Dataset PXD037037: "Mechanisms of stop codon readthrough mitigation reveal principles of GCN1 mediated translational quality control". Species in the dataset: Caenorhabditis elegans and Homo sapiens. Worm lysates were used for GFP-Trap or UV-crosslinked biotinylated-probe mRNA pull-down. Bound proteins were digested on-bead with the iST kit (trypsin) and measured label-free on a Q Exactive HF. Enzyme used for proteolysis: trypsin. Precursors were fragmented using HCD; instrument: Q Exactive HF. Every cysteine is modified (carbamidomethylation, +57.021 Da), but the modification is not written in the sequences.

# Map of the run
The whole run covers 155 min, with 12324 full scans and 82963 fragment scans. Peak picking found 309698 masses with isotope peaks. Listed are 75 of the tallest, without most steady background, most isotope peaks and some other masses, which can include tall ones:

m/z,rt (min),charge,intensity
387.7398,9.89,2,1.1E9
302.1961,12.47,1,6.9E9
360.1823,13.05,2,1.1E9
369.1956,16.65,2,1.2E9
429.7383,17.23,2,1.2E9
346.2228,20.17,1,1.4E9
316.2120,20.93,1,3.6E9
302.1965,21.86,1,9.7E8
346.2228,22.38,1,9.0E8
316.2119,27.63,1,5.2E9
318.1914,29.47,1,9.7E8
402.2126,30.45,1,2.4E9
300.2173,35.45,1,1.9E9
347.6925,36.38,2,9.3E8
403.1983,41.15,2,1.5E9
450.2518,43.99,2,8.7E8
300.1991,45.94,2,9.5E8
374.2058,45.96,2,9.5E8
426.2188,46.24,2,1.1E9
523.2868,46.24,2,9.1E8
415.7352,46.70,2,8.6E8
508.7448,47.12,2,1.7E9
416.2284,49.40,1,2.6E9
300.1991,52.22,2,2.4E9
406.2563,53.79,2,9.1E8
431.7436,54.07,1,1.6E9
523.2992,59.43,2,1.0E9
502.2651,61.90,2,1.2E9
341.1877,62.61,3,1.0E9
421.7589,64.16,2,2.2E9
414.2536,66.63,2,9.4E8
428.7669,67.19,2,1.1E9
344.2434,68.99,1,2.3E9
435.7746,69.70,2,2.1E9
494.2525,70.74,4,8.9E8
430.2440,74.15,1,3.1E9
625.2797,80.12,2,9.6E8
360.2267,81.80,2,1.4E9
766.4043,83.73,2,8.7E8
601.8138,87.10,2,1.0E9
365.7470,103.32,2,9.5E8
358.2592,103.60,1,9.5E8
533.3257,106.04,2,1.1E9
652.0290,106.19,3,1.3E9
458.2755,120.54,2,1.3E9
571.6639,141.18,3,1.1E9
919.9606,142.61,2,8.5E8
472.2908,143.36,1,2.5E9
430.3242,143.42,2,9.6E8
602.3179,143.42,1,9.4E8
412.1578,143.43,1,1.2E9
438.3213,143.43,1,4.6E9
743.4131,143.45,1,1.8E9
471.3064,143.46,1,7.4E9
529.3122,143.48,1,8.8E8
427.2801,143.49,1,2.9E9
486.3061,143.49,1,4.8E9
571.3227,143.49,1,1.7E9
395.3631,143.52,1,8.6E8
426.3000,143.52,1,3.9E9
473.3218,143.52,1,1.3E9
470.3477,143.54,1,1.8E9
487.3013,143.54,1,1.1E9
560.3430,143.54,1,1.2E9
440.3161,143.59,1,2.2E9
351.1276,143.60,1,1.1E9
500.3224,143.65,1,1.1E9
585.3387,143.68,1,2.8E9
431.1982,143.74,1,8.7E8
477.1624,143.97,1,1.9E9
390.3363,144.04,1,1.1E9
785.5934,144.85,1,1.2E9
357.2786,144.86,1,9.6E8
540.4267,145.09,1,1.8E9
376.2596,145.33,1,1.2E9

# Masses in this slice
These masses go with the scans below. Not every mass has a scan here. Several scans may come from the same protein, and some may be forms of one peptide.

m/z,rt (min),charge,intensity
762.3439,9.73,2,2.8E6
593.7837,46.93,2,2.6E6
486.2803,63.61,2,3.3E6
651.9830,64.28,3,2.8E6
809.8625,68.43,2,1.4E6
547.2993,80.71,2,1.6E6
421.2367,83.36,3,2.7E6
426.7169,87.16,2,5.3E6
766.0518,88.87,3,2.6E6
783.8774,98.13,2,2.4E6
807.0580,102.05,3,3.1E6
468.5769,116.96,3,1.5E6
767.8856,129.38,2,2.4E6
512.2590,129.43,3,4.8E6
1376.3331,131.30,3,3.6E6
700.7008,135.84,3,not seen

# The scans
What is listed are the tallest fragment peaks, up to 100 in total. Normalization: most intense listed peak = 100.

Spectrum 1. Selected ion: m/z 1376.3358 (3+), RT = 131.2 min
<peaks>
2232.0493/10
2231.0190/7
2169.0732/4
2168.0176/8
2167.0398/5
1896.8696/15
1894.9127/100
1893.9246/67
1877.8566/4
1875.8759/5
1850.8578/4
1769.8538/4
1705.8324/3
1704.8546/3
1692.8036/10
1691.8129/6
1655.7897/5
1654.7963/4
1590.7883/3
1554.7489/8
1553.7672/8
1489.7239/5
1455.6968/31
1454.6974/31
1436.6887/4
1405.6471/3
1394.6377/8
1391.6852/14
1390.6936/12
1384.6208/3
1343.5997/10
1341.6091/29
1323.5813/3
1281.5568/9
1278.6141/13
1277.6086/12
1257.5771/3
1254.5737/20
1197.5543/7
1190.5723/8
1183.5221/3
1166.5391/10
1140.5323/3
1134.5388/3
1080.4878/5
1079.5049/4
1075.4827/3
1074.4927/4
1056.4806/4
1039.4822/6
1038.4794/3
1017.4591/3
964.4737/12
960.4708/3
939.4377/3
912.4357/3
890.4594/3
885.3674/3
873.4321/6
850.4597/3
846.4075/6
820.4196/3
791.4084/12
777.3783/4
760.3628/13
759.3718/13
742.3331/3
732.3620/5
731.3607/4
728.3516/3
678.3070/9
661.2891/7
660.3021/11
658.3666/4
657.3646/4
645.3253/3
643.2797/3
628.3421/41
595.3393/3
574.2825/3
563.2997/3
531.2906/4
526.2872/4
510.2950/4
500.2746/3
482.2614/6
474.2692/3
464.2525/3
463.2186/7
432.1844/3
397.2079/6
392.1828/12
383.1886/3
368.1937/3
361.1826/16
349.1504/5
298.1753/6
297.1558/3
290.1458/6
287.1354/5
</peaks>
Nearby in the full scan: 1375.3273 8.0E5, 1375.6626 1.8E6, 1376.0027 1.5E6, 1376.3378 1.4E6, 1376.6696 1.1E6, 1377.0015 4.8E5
Proposed sequence: none found

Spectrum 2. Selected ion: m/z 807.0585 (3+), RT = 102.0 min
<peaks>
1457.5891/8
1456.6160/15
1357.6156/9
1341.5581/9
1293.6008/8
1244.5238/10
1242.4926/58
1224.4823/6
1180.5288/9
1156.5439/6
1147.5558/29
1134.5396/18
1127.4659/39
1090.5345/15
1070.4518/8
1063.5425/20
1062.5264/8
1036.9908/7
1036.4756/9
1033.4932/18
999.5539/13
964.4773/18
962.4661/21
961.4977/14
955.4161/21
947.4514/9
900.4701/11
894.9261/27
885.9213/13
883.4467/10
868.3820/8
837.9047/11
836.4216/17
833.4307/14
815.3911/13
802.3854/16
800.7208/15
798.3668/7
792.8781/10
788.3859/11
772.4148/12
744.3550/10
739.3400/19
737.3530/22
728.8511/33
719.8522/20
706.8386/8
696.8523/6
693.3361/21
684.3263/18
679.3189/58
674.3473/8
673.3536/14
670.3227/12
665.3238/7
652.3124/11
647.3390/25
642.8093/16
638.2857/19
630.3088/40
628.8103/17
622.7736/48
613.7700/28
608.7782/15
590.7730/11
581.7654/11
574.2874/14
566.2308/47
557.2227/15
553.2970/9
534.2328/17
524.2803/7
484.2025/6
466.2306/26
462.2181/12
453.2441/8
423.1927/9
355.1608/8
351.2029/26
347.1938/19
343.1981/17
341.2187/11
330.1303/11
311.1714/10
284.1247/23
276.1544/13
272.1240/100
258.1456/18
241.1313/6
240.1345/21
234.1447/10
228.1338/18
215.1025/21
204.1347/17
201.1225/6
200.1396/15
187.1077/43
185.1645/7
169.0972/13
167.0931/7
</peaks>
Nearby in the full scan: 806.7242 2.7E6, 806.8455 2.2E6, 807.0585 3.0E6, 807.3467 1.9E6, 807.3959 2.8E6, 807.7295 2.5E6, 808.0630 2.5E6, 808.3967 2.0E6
Proposed sequence: TREFLWQEGHTAFANPADAEK with an M+1 precursor (confident)
Fragment assignments:
276.1544	y2 +EK
347.1938	y3 +A
462.2181	y4 +D
630.3088	y6 +PA
744.3550	y7 +N
815.3911	y8 +A
962.4661	y9 +F
1033.4932	y10 +A
1134.5396	y11 +T
833.4307	b6
961.4977	b7 +Q
1090.5345	b8 +E
1147.5558	b9 +G
574.2874	b9²⁺
642.8093	b10²⁺ +H
693.3361	b11²⁺ +T
728.8511	b12²⁺ +A
802.3854	b13²⁺ +F
837.9047	b14²⁺ +A
894.9261	b15²⁺ +N
1036.4756	b18²⁺ +PAD
258.1456	y2-H2O
798.3668	y8-NH3
241.1313	b2-NH3
684.3263	b11-H2O²⁺
719.8522	b12-H2O²⁺
885.9213	b15-H2O²⁺
800.7208	p-H2O³⁺
284.1247	internal PAD
355.1608	internal PADA
484.2025	internal PADAE

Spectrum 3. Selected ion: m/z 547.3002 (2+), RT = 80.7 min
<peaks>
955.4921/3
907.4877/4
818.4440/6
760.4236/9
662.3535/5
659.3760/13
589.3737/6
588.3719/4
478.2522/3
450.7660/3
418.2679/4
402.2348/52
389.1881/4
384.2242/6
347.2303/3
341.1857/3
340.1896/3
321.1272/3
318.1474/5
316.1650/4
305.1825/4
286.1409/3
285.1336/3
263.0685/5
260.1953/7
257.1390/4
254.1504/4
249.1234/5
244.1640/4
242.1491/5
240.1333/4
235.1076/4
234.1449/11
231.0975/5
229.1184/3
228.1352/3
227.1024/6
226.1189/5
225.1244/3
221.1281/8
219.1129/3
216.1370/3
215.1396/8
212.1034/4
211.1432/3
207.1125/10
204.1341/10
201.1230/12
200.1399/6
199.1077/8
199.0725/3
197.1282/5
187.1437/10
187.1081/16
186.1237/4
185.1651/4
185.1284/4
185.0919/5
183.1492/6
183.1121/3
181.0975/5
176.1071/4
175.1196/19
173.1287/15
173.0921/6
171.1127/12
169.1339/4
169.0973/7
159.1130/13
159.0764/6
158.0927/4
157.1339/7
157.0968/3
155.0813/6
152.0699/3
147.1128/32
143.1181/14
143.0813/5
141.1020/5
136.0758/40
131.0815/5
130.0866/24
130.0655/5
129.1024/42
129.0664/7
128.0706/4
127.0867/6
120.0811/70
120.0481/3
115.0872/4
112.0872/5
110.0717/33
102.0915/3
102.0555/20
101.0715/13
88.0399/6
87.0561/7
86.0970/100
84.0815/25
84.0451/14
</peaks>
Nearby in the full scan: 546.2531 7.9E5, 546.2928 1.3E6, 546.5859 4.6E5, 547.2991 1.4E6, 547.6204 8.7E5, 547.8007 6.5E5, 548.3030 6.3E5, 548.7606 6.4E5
Proposed sequence: VSFTGSIPTGK (confident)
Fragment assignments:
147.1128	y1 +K
204.1341	y2 +G
305.1825	y3 +T
402.2348	y4 +P
659.3760	y7 +GSI
760.4236	y8 +T
907.4877	y9 +F
187.1081	b2 +VS
129.1024	y1-H2O
130.0866	y1-NH3
186.1237	y2-H2O
384.2242	y4-H2O
169.0973	b2-H2O
316.1650	b3-H2O
159.1130	a2
84.0815	imm K-NH3
86.0970	imm L/I
120.0811	imm F

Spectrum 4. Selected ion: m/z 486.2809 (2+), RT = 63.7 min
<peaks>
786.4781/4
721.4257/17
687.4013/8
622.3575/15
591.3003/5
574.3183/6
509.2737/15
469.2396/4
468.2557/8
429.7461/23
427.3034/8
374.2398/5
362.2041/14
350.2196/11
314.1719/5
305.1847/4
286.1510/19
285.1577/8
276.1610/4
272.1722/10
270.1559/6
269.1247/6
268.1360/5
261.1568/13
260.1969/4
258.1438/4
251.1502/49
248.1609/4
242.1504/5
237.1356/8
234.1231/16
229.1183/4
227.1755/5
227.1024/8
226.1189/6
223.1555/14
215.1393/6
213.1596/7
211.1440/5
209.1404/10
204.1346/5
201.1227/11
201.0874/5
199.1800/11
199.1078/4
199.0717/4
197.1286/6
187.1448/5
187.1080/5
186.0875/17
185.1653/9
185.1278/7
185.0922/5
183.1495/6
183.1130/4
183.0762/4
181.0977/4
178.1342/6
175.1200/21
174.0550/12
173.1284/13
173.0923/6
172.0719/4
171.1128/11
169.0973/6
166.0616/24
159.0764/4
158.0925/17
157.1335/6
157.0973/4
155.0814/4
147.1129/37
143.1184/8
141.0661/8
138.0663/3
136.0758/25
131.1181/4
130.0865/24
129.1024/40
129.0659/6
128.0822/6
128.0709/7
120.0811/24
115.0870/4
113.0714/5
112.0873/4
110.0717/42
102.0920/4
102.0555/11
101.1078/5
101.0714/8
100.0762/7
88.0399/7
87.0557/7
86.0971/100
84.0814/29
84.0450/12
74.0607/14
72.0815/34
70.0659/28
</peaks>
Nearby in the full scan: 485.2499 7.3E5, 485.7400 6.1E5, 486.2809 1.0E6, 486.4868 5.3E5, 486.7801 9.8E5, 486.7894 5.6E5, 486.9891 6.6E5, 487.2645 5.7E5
Proposed sequence: NAVIAELNK (confident)
Fragment assignments:
147.1129	y1 +K
261.1568	y2 +N
374.2398	y3 +L
574.3183	y5 +AE
687.4013	y6 +I
786.4781	y7 +V
186.0875	b2 +NA
285.1577	b3 +V
129.1024	y1-H2O
130.0865	y1-NH3
87.0557	a1
158.0925	a2
314.1719	internal IAE
72.0815	imm V
84.0450	imm E-H2O
84.0814	imm K-NH3
86.0971	imm L/I
101.1078	imm K
102.0555	imm E

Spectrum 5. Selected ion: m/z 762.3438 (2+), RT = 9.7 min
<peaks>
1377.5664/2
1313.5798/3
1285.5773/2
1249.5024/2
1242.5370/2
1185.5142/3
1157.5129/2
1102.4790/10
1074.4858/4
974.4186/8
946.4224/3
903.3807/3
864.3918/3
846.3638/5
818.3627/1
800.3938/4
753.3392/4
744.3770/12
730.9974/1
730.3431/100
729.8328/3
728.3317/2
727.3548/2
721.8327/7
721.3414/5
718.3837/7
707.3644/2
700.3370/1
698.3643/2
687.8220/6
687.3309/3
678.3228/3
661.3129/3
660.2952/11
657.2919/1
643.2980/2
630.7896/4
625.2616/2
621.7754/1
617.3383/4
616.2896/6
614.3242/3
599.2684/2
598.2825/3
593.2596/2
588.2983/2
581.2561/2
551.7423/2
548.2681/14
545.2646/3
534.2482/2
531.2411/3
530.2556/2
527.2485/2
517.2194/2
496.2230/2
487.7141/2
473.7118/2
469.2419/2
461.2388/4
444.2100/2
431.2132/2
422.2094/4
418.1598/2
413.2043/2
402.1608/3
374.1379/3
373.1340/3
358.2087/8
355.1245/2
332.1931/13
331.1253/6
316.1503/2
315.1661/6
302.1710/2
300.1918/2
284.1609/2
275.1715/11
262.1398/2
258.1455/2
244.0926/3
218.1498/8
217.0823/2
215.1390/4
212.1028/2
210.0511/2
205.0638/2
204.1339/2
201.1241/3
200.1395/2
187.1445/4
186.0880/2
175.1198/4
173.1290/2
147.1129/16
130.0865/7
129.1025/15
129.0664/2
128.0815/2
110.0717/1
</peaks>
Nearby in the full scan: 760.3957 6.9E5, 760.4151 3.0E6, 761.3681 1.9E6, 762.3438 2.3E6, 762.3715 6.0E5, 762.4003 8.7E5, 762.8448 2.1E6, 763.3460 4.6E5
Proposed sequence: ASTREDGEGAQM(ox)GAK (confident)
Fragment assignments:
147.1129	y1 +K
218.1498	y2 +A
275.1715	y3 +G
422.2094	y4 +M(ox)
678.3228	y7 +GAQ
864.3918	y9 +GE
545.2646	b5
660.2952	b6 +D
846.3638	b8 +GE
903.3807	b9 +G
974.4186	b10 +A
487.7141	b10²⁺
1102.4790	b11 +Q
551.7423	b11²⁺
1249.5024	b12 +M(ox)
625.2616	b12²⁺
1377.5664	b14 +GA
129.1025	y1-H2O
130.0865	y1-NH3
200.1395	y2-H2O
201.1241	y2-NH3
258.1455	y3-NH3
358.2087	y4-CH4SO
614.3242	y7-CH4SO
800.3938	y9-CH4SO
527.2485	b5-H2O
1185.5142	b12-CH4SO
1242.5370	b13-CH4SO
1313.5798	b14-CH4SO
818.3627	a8
946.4224	a10
1074.4858	a11
730.3431	p-CH4SO²⁺
753.3392	p-H2O²⁺
244.0926	internal GEG

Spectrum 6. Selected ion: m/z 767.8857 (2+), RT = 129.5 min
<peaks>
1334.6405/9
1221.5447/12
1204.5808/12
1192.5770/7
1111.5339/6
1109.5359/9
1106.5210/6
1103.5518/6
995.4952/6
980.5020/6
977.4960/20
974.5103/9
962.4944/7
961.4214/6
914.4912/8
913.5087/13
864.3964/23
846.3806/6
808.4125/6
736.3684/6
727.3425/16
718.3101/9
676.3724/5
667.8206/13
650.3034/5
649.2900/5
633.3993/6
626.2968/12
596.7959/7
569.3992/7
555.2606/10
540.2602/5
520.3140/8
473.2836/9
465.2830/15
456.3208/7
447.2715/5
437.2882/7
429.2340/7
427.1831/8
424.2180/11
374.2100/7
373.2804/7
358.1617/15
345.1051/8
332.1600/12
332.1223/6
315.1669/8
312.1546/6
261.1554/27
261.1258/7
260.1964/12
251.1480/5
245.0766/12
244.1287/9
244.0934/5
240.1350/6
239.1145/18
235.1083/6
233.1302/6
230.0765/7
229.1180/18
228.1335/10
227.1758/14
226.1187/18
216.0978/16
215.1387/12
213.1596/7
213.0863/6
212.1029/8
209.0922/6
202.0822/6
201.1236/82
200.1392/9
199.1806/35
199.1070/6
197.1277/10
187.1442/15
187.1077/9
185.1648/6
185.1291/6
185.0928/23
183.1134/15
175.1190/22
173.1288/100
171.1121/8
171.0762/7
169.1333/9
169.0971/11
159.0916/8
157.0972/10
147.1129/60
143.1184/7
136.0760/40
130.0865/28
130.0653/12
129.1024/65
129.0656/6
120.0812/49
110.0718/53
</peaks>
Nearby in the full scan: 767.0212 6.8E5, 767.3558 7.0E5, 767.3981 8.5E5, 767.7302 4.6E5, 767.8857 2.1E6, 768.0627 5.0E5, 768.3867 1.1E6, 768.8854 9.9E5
Proposed sequence: SLLDEIHTAMYNK (confident)
Fragment assignments:
147.1129	y1 +K
261.1554	y2 +N
424.2180	y3 +Y
555.2606	y4 +M
626.2968	y5 +A
727.3425	y6 +T
864.3964	y7 +H
977.4960	y8 +I
1106.5210	y9 +E
1221.5447	y10 +D
1334.6405	y11 +L
667.8206	y11²⁺
201.1236	b2 +SL
429.2340	b4 +LD
808.4125	b7 +EIH
980.5020	b9 +TA
1111.5339	b10 +M
129.1024	y1-H2O
130.0865	y1-NH3
244.1287	y2-NH3
846.3806	y7-H2O
183.1134	b2-H2O
540.2602	b5-H2O
962.4944	b9-H2O
173.1288	a2
229.1180	internal LD
239.1145	internal HT
245.0766	internal DE
251.1480	internal IH
358.1617	internal LDE
110.0718	imm H
136.0760	imm Y
Probable second peptide in the scan: IITHPNFNGNTLDNDIM(ox)LIK, 3+, precursor 767.07. Ions: b2 227.1758, y2 260.1964, y3 373.2804, b4 465.2830, y4 520.3140, y5 633.3993, b6 676.3724

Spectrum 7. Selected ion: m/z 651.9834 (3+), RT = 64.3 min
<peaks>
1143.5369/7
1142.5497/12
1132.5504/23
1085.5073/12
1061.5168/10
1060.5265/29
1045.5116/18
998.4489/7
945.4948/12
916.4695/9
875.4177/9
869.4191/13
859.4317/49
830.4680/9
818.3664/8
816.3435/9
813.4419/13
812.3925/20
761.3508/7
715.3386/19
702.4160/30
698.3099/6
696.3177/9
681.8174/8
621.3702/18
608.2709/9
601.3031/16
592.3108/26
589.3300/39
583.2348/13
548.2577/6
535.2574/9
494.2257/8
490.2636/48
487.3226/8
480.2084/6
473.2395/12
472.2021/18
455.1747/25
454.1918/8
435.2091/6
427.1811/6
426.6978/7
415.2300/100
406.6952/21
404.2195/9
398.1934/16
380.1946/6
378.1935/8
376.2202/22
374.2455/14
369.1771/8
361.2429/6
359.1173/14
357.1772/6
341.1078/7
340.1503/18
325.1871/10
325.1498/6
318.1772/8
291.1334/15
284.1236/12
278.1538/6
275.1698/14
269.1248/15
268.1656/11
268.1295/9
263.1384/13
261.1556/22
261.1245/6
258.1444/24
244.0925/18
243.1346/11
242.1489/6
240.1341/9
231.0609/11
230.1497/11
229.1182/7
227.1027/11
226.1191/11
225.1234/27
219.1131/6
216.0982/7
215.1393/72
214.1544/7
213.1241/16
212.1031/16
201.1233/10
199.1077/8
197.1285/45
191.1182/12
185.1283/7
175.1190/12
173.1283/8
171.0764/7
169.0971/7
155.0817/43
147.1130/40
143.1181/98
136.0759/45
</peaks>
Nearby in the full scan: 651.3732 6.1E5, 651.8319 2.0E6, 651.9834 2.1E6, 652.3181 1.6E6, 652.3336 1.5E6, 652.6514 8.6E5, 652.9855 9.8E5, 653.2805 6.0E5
Proposed sequence: GPLGPP(ox)GPP(ox)GPEGPNGEPGNK (likely)
Fragment assignments:
147.1130	y1 +K
261.1556	y2 +N
318.1772	y3 +G
415.2300	y4 +P
715.3386	y7 +NGE
812.3925	y8 +P
406.6952	y8²⁺
869.4191	y9 +G
435.2091	y9²⁺
998.4489	y10 +E
548.2577	y11²⁺ +P
681.8174	y14²⁺ +PP(ox)G
155.0817	b2 +GP
268.1656	b3 +L
325.1871	b4 +G
592.3108	b7 +PP(ox)G
859.4317	b10 +PP(ox)G
1142.5497	b13 +PEG
698.3099	y7-NH3
426.6978	y9-NH3²⁺
268.1295	internal GPP(ox)
269.1248	internal GPN
284.1236	internal GPE
325.1498	internal GPP(ox)G
454.1918	internal P(ox)GPEG
494.2257	internal PP(ox)GPE

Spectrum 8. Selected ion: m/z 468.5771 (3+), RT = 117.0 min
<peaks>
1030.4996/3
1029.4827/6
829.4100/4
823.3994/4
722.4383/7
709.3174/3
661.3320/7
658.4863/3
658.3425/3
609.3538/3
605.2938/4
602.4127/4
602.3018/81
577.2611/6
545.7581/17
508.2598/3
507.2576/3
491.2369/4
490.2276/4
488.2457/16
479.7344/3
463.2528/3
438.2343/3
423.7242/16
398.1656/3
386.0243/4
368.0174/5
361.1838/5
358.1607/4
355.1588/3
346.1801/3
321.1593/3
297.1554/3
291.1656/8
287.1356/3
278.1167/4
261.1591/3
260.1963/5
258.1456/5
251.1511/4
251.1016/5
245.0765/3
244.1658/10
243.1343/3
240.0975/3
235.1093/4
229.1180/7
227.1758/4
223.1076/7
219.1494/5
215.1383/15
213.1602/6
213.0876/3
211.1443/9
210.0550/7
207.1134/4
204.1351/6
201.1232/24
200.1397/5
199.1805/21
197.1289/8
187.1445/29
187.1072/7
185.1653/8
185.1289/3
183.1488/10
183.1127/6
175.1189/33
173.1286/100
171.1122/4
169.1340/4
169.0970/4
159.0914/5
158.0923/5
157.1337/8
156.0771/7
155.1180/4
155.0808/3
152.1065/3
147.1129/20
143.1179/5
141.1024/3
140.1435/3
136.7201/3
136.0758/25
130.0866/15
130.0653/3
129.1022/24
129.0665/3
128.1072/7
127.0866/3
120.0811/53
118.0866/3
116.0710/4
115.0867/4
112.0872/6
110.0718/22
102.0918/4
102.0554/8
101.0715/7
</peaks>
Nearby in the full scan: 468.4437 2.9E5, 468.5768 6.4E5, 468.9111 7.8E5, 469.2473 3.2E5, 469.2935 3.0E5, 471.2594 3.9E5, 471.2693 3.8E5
Proposed sequence: SILDELRSEADR (confident)
Fragment assignments:
175.1189	y1 +R
361.1838	y3 +AD
490.2276	y4 +E
577.2611	y5 +S
423.7242	y7²⁺ +LR
488.2457	y8²⁺ +E
545.7581	y9²⁺ +D
602.3018	y10²⁺ +L
201.1232	b2 +SI
158.0923	y1-NH3
829.4100	y7-NH3
479.7344	y8-NH3²⁺
183.1127	b2-H2O
173.1286	a2
358.1607	internal LDE
102.0554	imm E
112.0872	imm R-NH3

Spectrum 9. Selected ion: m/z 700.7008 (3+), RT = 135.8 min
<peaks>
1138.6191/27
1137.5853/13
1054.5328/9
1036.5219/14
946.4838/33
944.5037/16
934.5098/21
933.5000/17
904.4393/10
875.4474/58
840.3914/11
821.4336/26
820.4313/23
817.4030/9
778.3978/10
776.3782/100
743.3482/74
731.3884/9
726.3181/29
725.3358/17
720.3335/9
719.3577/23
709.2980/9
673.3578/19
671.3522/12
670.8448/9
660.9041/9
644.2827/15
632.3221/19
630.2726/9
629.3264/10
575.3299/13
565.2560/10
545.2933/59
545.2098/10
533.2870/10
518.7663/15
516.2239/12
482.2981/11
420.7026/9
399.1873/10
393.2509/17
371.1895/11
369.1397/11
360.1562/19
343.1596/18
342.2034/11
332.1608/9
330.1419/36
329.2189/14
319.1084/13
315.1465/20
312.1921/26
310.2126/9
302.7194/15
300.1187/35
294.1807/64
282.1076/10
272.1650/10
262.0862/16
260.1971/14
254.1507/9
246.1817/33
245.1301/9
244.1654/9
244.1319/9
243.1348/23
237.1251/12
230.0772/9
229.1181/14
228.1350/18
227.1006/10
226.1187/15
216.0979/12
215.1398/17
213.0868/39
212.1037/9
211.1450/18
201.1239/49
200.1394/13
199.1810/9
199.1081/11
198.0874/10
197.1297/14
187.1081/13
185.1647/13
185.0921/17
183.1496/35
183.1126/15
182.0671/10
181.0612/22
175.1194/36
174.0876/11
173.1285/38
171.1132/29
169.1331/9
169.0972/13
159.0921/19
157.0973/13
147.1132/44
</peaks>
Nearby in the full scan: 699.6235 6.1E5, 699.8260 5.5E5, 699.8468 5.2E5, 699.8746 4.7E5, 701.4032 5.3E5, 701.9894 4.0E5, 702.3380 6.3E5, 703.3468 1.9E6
Proposed sequence: unidentified

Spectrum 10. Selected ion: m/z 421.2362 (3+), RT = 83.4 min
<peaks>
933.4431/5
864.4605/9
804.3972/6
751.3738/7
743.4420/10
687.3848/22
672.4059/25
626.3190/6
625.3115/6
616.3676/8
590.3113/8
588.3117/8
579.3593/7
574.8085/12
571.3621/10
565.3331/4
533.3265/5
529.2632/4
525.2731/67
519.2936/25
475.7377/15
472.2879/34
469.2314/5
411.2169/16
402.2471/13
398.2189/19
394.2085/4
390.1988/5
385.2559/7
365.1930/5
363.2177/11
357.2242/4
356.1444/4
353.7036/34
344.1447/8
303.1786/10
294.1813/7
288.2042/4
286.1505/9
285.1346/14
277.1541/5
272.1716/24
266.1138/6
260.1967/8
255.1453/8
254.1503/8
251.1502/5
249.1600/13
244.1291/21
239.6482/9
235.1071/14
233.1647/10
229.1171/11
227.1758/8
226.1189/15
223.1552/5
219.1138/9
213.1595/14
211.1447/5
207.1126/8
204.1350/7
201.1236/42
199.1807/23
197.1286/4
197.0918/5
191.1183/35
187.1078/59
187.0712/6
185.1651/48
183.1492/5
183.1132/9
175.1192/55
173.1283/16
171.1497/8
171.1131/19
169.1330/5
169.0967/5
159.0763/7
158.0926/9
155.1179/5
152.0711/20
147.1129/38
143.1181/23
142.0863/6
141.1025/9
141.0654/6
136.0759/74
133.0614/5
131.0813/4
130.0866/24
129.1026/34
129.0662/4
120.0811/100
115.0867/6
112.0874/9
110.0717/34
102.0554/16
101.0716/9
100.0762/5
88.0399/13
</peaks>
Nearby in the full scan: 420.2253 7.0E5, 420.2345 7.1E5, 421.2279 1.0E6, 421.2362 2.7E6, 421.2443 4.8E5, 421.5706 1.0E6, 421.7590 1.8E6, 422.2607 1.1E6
Proposed sequence: LVVEDVEFRR (confident)
Fragment assignments:
175.1192	y1 +R
239.6482	y3²⁺ +FR
353.7036	y5²⁺ +VE
411.2169	y6²⁺ +D
475.7377	y7²⁺ +E
525.2731	y8²⁺ +V
574.8085	y9²⁺ +V
213.1595	b2 +LV
158.0926	y1-NH3
804.3972	y6-NH3
933.4431	y7-NH3
185.1651	a2
344.1447	internal VED
88.0399	imm D
102.0554	imm E
112.0874	imm R-NH3
120.0811	imm F

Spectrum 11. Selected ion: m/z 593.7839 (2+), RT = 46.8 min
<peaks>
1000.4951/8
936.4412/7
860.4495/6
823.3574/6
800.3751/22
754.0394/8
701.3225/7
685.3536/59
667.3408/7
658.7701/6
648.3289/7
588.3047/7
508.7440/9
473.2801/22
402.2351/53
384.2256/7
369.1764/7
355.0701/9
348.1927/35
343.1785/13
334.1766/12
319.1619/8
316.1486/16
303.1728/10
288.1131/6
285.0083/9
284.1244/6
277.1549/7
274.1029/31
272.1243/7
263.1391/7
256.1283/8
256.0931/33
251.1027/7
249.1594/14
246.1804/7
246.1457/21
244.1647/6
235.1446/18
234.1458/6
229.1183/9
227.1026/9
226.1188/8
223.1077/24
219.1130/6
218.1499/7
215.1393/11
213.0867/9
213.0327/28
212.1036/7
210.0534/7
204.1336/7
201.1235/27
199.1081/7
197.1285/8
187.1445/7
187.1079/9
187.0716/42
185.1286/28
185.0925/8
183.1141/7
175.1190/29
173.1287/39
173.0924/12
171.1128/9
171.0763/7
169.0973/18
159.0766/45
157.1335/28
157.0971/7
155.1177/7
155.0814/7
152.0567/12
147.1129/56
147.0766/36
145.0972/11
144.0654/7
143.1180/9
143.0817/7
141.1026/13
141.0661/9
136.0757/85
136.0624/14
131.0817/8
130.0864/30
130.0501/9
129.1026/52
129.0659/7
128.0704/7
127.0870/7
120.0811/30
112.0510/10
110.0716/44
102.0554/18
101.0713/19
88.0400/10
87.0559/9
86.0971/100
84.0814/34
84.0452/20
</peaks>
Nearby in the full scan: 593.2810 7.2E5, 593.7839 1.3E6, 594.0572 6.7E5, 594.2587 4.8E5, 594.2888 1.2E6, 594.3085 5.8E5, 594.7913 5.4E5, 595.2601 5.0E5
Proposed sequence: DASLDPDAPGTK (confident)
Fragment assignments:
147.1129	y1 +K
402.2351	y4 +PGT
473.2801	y5 +A
588.3047	y6 +D
685.3536	y7 +P
343.1785	y7²⁺
800.3751	y8 +D
1000.4951	y10 +SL
187.0716	b2 +DA
274.1029	b3 +S
129.1026	y1-H2O
130.0864	y1-NH3
384.2256	y4-H2O
667.3408	y7-H2O
334.1766	y7-H2O²⁺
256.0931	b3-H2O
369.1764	b4-H2O
88.0400	a1
159.0766	a2
226.1188	internal APG
256.1283	internal PGT
284.1244	internal PDA
316.1486	internal SLD
84.0814	imm K-NH3
86.0971	imm L/I

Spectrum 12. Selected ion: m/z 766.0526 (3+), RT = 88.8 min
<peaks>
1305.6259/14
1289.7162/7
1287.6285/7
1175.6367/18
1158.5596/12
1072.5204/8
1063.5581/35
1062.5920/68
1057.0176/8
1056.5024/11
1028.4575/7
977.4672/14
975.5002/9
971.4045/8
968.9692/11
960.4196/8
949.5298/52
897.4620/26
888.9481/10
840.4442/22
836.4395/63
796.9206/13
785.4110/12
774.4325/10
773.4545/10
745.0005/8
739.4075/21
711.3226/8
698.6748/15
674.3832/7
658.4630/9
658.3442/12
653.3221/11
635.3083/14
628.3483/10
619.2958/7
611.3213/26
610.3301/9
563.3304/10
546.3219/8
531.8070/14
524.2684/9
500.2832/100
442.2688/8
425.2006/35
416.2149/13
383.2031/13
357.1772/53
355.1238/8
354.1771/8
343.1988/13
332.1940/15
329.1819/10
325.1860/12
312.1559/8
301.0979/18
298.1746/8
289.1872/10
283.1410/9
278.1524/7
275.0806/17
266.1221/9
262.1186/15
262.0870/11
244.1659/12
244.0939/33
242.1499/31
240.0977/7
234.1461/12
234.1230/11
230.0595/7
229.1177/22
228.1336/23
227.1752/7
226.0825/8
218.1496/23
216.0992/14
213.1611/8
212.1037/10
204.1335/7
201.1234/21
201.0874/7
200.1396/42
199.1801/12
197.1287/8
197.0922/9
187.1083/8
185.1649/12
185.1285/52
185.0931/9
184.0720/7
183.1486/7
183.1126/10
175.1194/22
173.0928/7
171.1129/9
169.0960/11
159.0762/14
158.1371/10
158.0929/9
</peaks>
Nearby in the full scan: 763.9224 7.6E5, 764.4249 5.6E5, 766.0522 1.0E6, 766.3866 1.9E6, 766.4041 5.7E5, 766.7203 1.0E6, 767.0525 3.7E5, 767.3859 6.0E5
Proposed sequence: ALGTCNSDSTNILLAHQPNAAK (confident)
Fragment assignments:
218.1496	y2 +AK
289.1872	y3 +A
500.2832	y5 +PN
628.3483	y6 +Q
383.2031	y7²⁺ +H
836.4395	y8 +A
949.5298	y9 +L
1062.5920	y10 +L
531.8070	y10²⁺
1289.7162	y12 +NI
739.4075	y14²⁺ +ST
796.9206	y15²⁺ +D
840.4442	y16²⁺ +S
897.4620	y17²⁺ +N
977.4672	y18²⁺ +C
1056.5024	y20²⁺ +GT
185.1285	b2 +AL
242.1499	b3 +G
343.1988	b4 +T
200.1396	y2-H2O
201.1234	y2-NH3
611.3213	y6-NH3
888.9481	y17-NH3²⁺
968.9692	y18-NH3²⁺
325.1860	b4-H2O
159.0762	internal GT
171.1129	internal LG
199.1801	internal IL-CO
212.1037	internal PN
216.0992	internal TN
227.1752	internal IL
228.1336	internal NI
262.0870	internal TC
275.0806	internal CN
283.1410	internal PNA
329.1819	internal TNI
354.1771	internal PNAA
416.2149	internal STNI
442.2688	internal TNIL

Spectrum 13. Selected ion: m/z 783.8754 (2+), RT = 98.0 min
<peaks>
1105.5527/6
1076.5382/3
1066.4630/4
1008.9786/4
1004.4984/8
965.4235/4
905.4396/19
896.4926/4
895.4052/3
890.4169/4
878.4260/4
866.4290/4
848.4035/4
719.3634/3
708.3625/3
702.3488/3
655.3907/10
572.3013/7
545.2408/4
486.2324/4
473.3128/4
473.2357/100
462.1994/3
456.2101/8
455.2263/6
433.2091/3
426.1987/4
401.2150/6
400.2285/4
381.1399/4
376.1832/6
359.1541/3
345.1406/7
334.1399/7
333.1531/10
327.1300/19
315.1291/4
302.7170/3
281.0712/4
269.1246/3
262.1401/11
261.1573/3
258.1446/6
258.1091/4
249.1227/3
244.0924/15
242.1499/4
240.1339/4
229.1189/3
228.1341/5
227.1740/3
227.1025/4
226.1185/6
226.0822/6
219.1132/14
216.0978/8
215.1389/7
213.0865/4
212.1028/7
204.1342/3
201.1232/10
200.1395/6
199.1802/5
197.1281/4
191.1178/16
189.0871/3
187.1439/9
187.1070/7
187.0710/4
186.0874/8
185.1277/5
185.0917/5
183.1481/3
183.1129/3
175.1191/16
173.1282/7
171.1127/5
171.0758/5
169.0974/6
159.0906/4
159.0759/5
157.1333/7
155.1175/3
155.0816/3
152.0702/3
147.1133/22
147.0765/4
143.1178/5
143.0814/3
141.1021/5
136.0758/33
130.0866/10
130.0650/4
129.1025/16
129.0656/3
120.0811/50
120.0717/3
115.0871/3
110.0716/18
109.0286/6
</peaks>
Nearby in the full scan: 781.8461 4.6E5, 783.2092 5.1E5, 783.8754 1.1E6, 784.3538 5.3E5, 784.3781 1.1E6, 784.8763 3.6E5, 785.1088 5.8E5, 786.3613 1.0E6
Proposed sequence: FANETVGEFVPNDK (confident)
Fragment assignments:
147.1133	y1 +K
262.1401	y2 +D
376.1832	y3 +N
473.2357	y4 +P
572.3013	y5 +V
719.3634	y6 +F
848.4035	y7 +E
905.4396	y8 +G
1004.4984	y9 +V
1105.5527	y10 +T
219.1132	b2 +FA
333.1531	b3 +N
462.1994	b4 +E
129.1025	y1-H2O
130.0866	y1-NH3
359.1541	y3-NH3
455.2263	y4-H2O
456.2101	y4-NH3
702.3488	y6-NH3
545.2408	b5-H2O
191.1178	a2
159.0759	internal GE-CO
173.1282	internal TV-CO
183.1129	internal TV-H2O
186.0874	internal AN
187.0710	internal GE
197.1281	internal VP
201.1232	internal TV
212.1028	internal PN
216.0978	internal NE-CO
226.0822	internal NE-H2O
240.1339	internal TVG-H2O
244.0924	internal NE
258.1446	internal TVG
315.1291	internal ANE
327.1300	internal PND
334.1399	internal GEF
345.1406	internal NET
426.1987	internal VPND
433.2091	internal VGEF
120.0811	imm F

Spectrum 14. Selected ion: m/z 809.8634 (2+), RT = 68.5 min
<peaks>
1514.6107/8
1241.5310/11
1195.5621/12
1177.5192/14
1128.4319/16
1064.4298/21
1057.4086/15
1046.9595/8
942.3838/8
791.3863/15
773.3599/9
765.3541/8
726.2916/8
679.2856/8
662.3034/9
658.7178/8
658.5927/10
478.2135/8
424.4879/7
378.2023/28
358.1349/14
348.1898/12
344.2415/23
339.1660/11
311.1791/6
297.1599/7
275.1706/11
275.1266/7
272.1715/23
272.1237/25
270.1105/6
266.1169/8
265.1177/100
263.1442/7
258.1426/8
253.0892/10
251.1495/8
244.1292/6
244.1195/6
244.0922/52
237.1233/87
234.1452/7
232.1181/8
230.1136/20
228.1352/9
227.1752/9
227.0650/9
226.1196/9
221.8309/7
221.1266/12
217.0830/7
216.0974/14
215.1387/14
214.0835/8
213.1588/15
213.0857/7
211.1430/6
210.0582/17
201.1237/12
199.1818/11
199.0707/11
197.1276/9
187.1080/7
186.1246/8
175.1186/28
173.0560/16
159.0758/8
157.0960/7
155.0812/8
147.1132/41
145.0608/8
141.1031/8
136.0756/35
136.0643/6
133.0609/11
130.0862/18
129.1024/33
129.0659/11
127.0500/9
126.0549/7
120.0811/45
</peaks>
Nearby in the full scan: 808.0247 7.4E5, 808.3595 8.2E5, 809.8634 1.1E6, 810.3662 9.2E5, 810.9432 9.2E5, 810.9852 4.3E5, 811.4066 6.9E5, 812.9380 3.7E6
Proposed sequence: TYIIADTDTM(ox)SEDK (confident)
Fragment assignments:
147.1132	y1 +K
478.2135	y4 +SED
726.2916	y6 +TM(ox)
942.3838	y8 +TD
1057.4086	y9 +D
1128.4319	y10 +A
1241.5310	y11 +I
265.1177	b2 +TY
378.2023	b3 +I
129.1024	y1-H2O
130.0862	y1-NH3
244.1292	y2-H2O
662.3034	y6-CH4SO
1177.5192	y11-CH4SO
237.1233	a2
136.0756	imm Y

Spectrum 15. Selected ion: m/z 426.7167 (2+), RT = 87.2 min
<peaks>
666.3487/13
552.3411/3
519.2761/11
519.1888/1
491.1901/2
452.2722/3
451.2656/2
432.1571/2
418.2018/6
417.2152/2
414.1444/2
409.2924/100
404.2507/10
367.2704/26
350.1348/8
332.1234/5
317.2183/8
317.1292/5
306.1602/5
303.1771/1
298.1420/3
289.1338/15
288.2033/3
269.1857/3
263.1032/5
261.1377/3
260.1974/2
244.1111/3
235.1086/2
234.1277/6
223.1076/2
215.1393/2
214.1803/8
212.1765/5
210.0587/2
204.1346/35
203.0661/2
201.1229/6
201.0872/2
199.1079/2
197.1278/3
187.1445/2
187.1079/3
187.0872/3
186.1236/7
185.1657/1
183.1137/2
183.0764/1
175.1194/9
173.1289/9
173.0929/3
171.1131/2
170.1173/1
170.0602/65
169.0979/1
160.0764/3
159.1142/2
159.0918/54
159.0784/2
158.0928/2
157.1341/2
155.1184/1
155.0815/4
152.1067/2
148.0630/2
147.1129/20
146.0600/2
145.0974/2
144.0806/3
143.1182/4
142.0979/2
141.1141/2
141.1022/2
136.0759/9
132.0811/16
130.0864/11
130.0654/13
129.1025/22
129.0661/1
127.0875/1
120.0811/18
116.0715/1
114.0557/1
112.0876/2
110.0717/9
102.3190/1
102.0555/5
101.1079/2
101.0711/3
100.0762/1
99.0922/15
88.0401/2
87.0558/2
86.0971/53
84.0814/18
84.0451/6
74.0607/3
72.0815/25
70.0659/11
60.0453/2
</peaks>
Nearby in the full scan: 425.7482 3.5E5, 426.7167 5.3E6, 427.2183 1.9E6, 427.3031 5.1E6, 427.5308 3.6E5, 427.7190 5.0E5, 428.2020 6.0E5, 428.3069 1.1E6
Proposed sequence: WFDSLGK (probable)
Fragment assignments:
147.1129	y1 +K
204.1346	y2 +G
317.2183	y3 +L
404.2507	y4 +S
519.2761	y5 +D
666.3487	y6 +F
129.1025	y1-H2O
130.0864	y1-NH3
186.1236	y2-H2O
187.1079	y2-NH3
306.1602	a2
418.2018	p-NH3²⁺
332.1234	internal FDS-H2O
350.1348	internal FDS
60.0453	imm S
84.0814	imm K-NH3
86.0971	imm L/I
88.0401	imm D
101.1079	imm K
120.0811	imm F
159.0918	imm W

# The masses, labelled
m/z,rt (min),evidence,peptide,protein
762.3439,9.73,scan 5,ASTREDGEGAQM(ox)GAK,pars-1
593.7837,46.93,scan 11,DASLDPDAPGTK,npp-5
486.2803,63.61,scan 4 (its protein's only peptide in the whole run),NAVIAELNK,acs-3 (rests on one peptide)
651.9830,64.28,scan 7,GPLGPP(ox)GPP(ox)GPEGPNGEPGNK (uncertain),"col-124, if the peptide is right"
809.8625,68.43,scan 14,TYIIADTDTM(ox)SEDK,algn-14
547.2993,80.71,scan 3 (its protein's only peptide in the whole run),VSFTGSIPTGK,alh-11 (rests on one peptide)
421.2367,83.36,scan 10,LVVEDVEFRR,npp-5
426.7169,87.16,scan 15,WFDSLGK,-
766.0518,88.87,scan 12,ALGTCNSDSTNILLAHQPNAAK,F40B5.2
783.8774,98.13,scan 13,FANETVGEFVPNDK,npp-5
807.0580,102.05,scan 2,TREFLWQEGHTAFANPADAEK with an M+1 precursor,pars-1
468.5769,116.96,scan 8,SILDELRSEADR,npp-5
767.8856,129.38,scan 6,SLLDEIHTAMYNK,pars-1
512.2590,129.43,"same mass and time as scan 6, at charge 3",SLLDEIHTAMYNK,pars-1
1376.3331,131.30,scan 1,unlabelled,-
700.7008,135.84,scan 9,unlabelled,-

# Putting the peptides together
- Scans 2, 5 and 6: 3 peptides of proline--tRNA ligase (pars-1, Q22620). These scans cover residues 239-259, 474-486 and 531-545 of its 581 residues.
- Scans 8, 10, 11 and 13: 4 peptides of Nuclear pore complex protein 5 (npp-5, Q19131). These scans cover residues 131-140, 195-206, 359-370 and 395-408 of its 813 residues.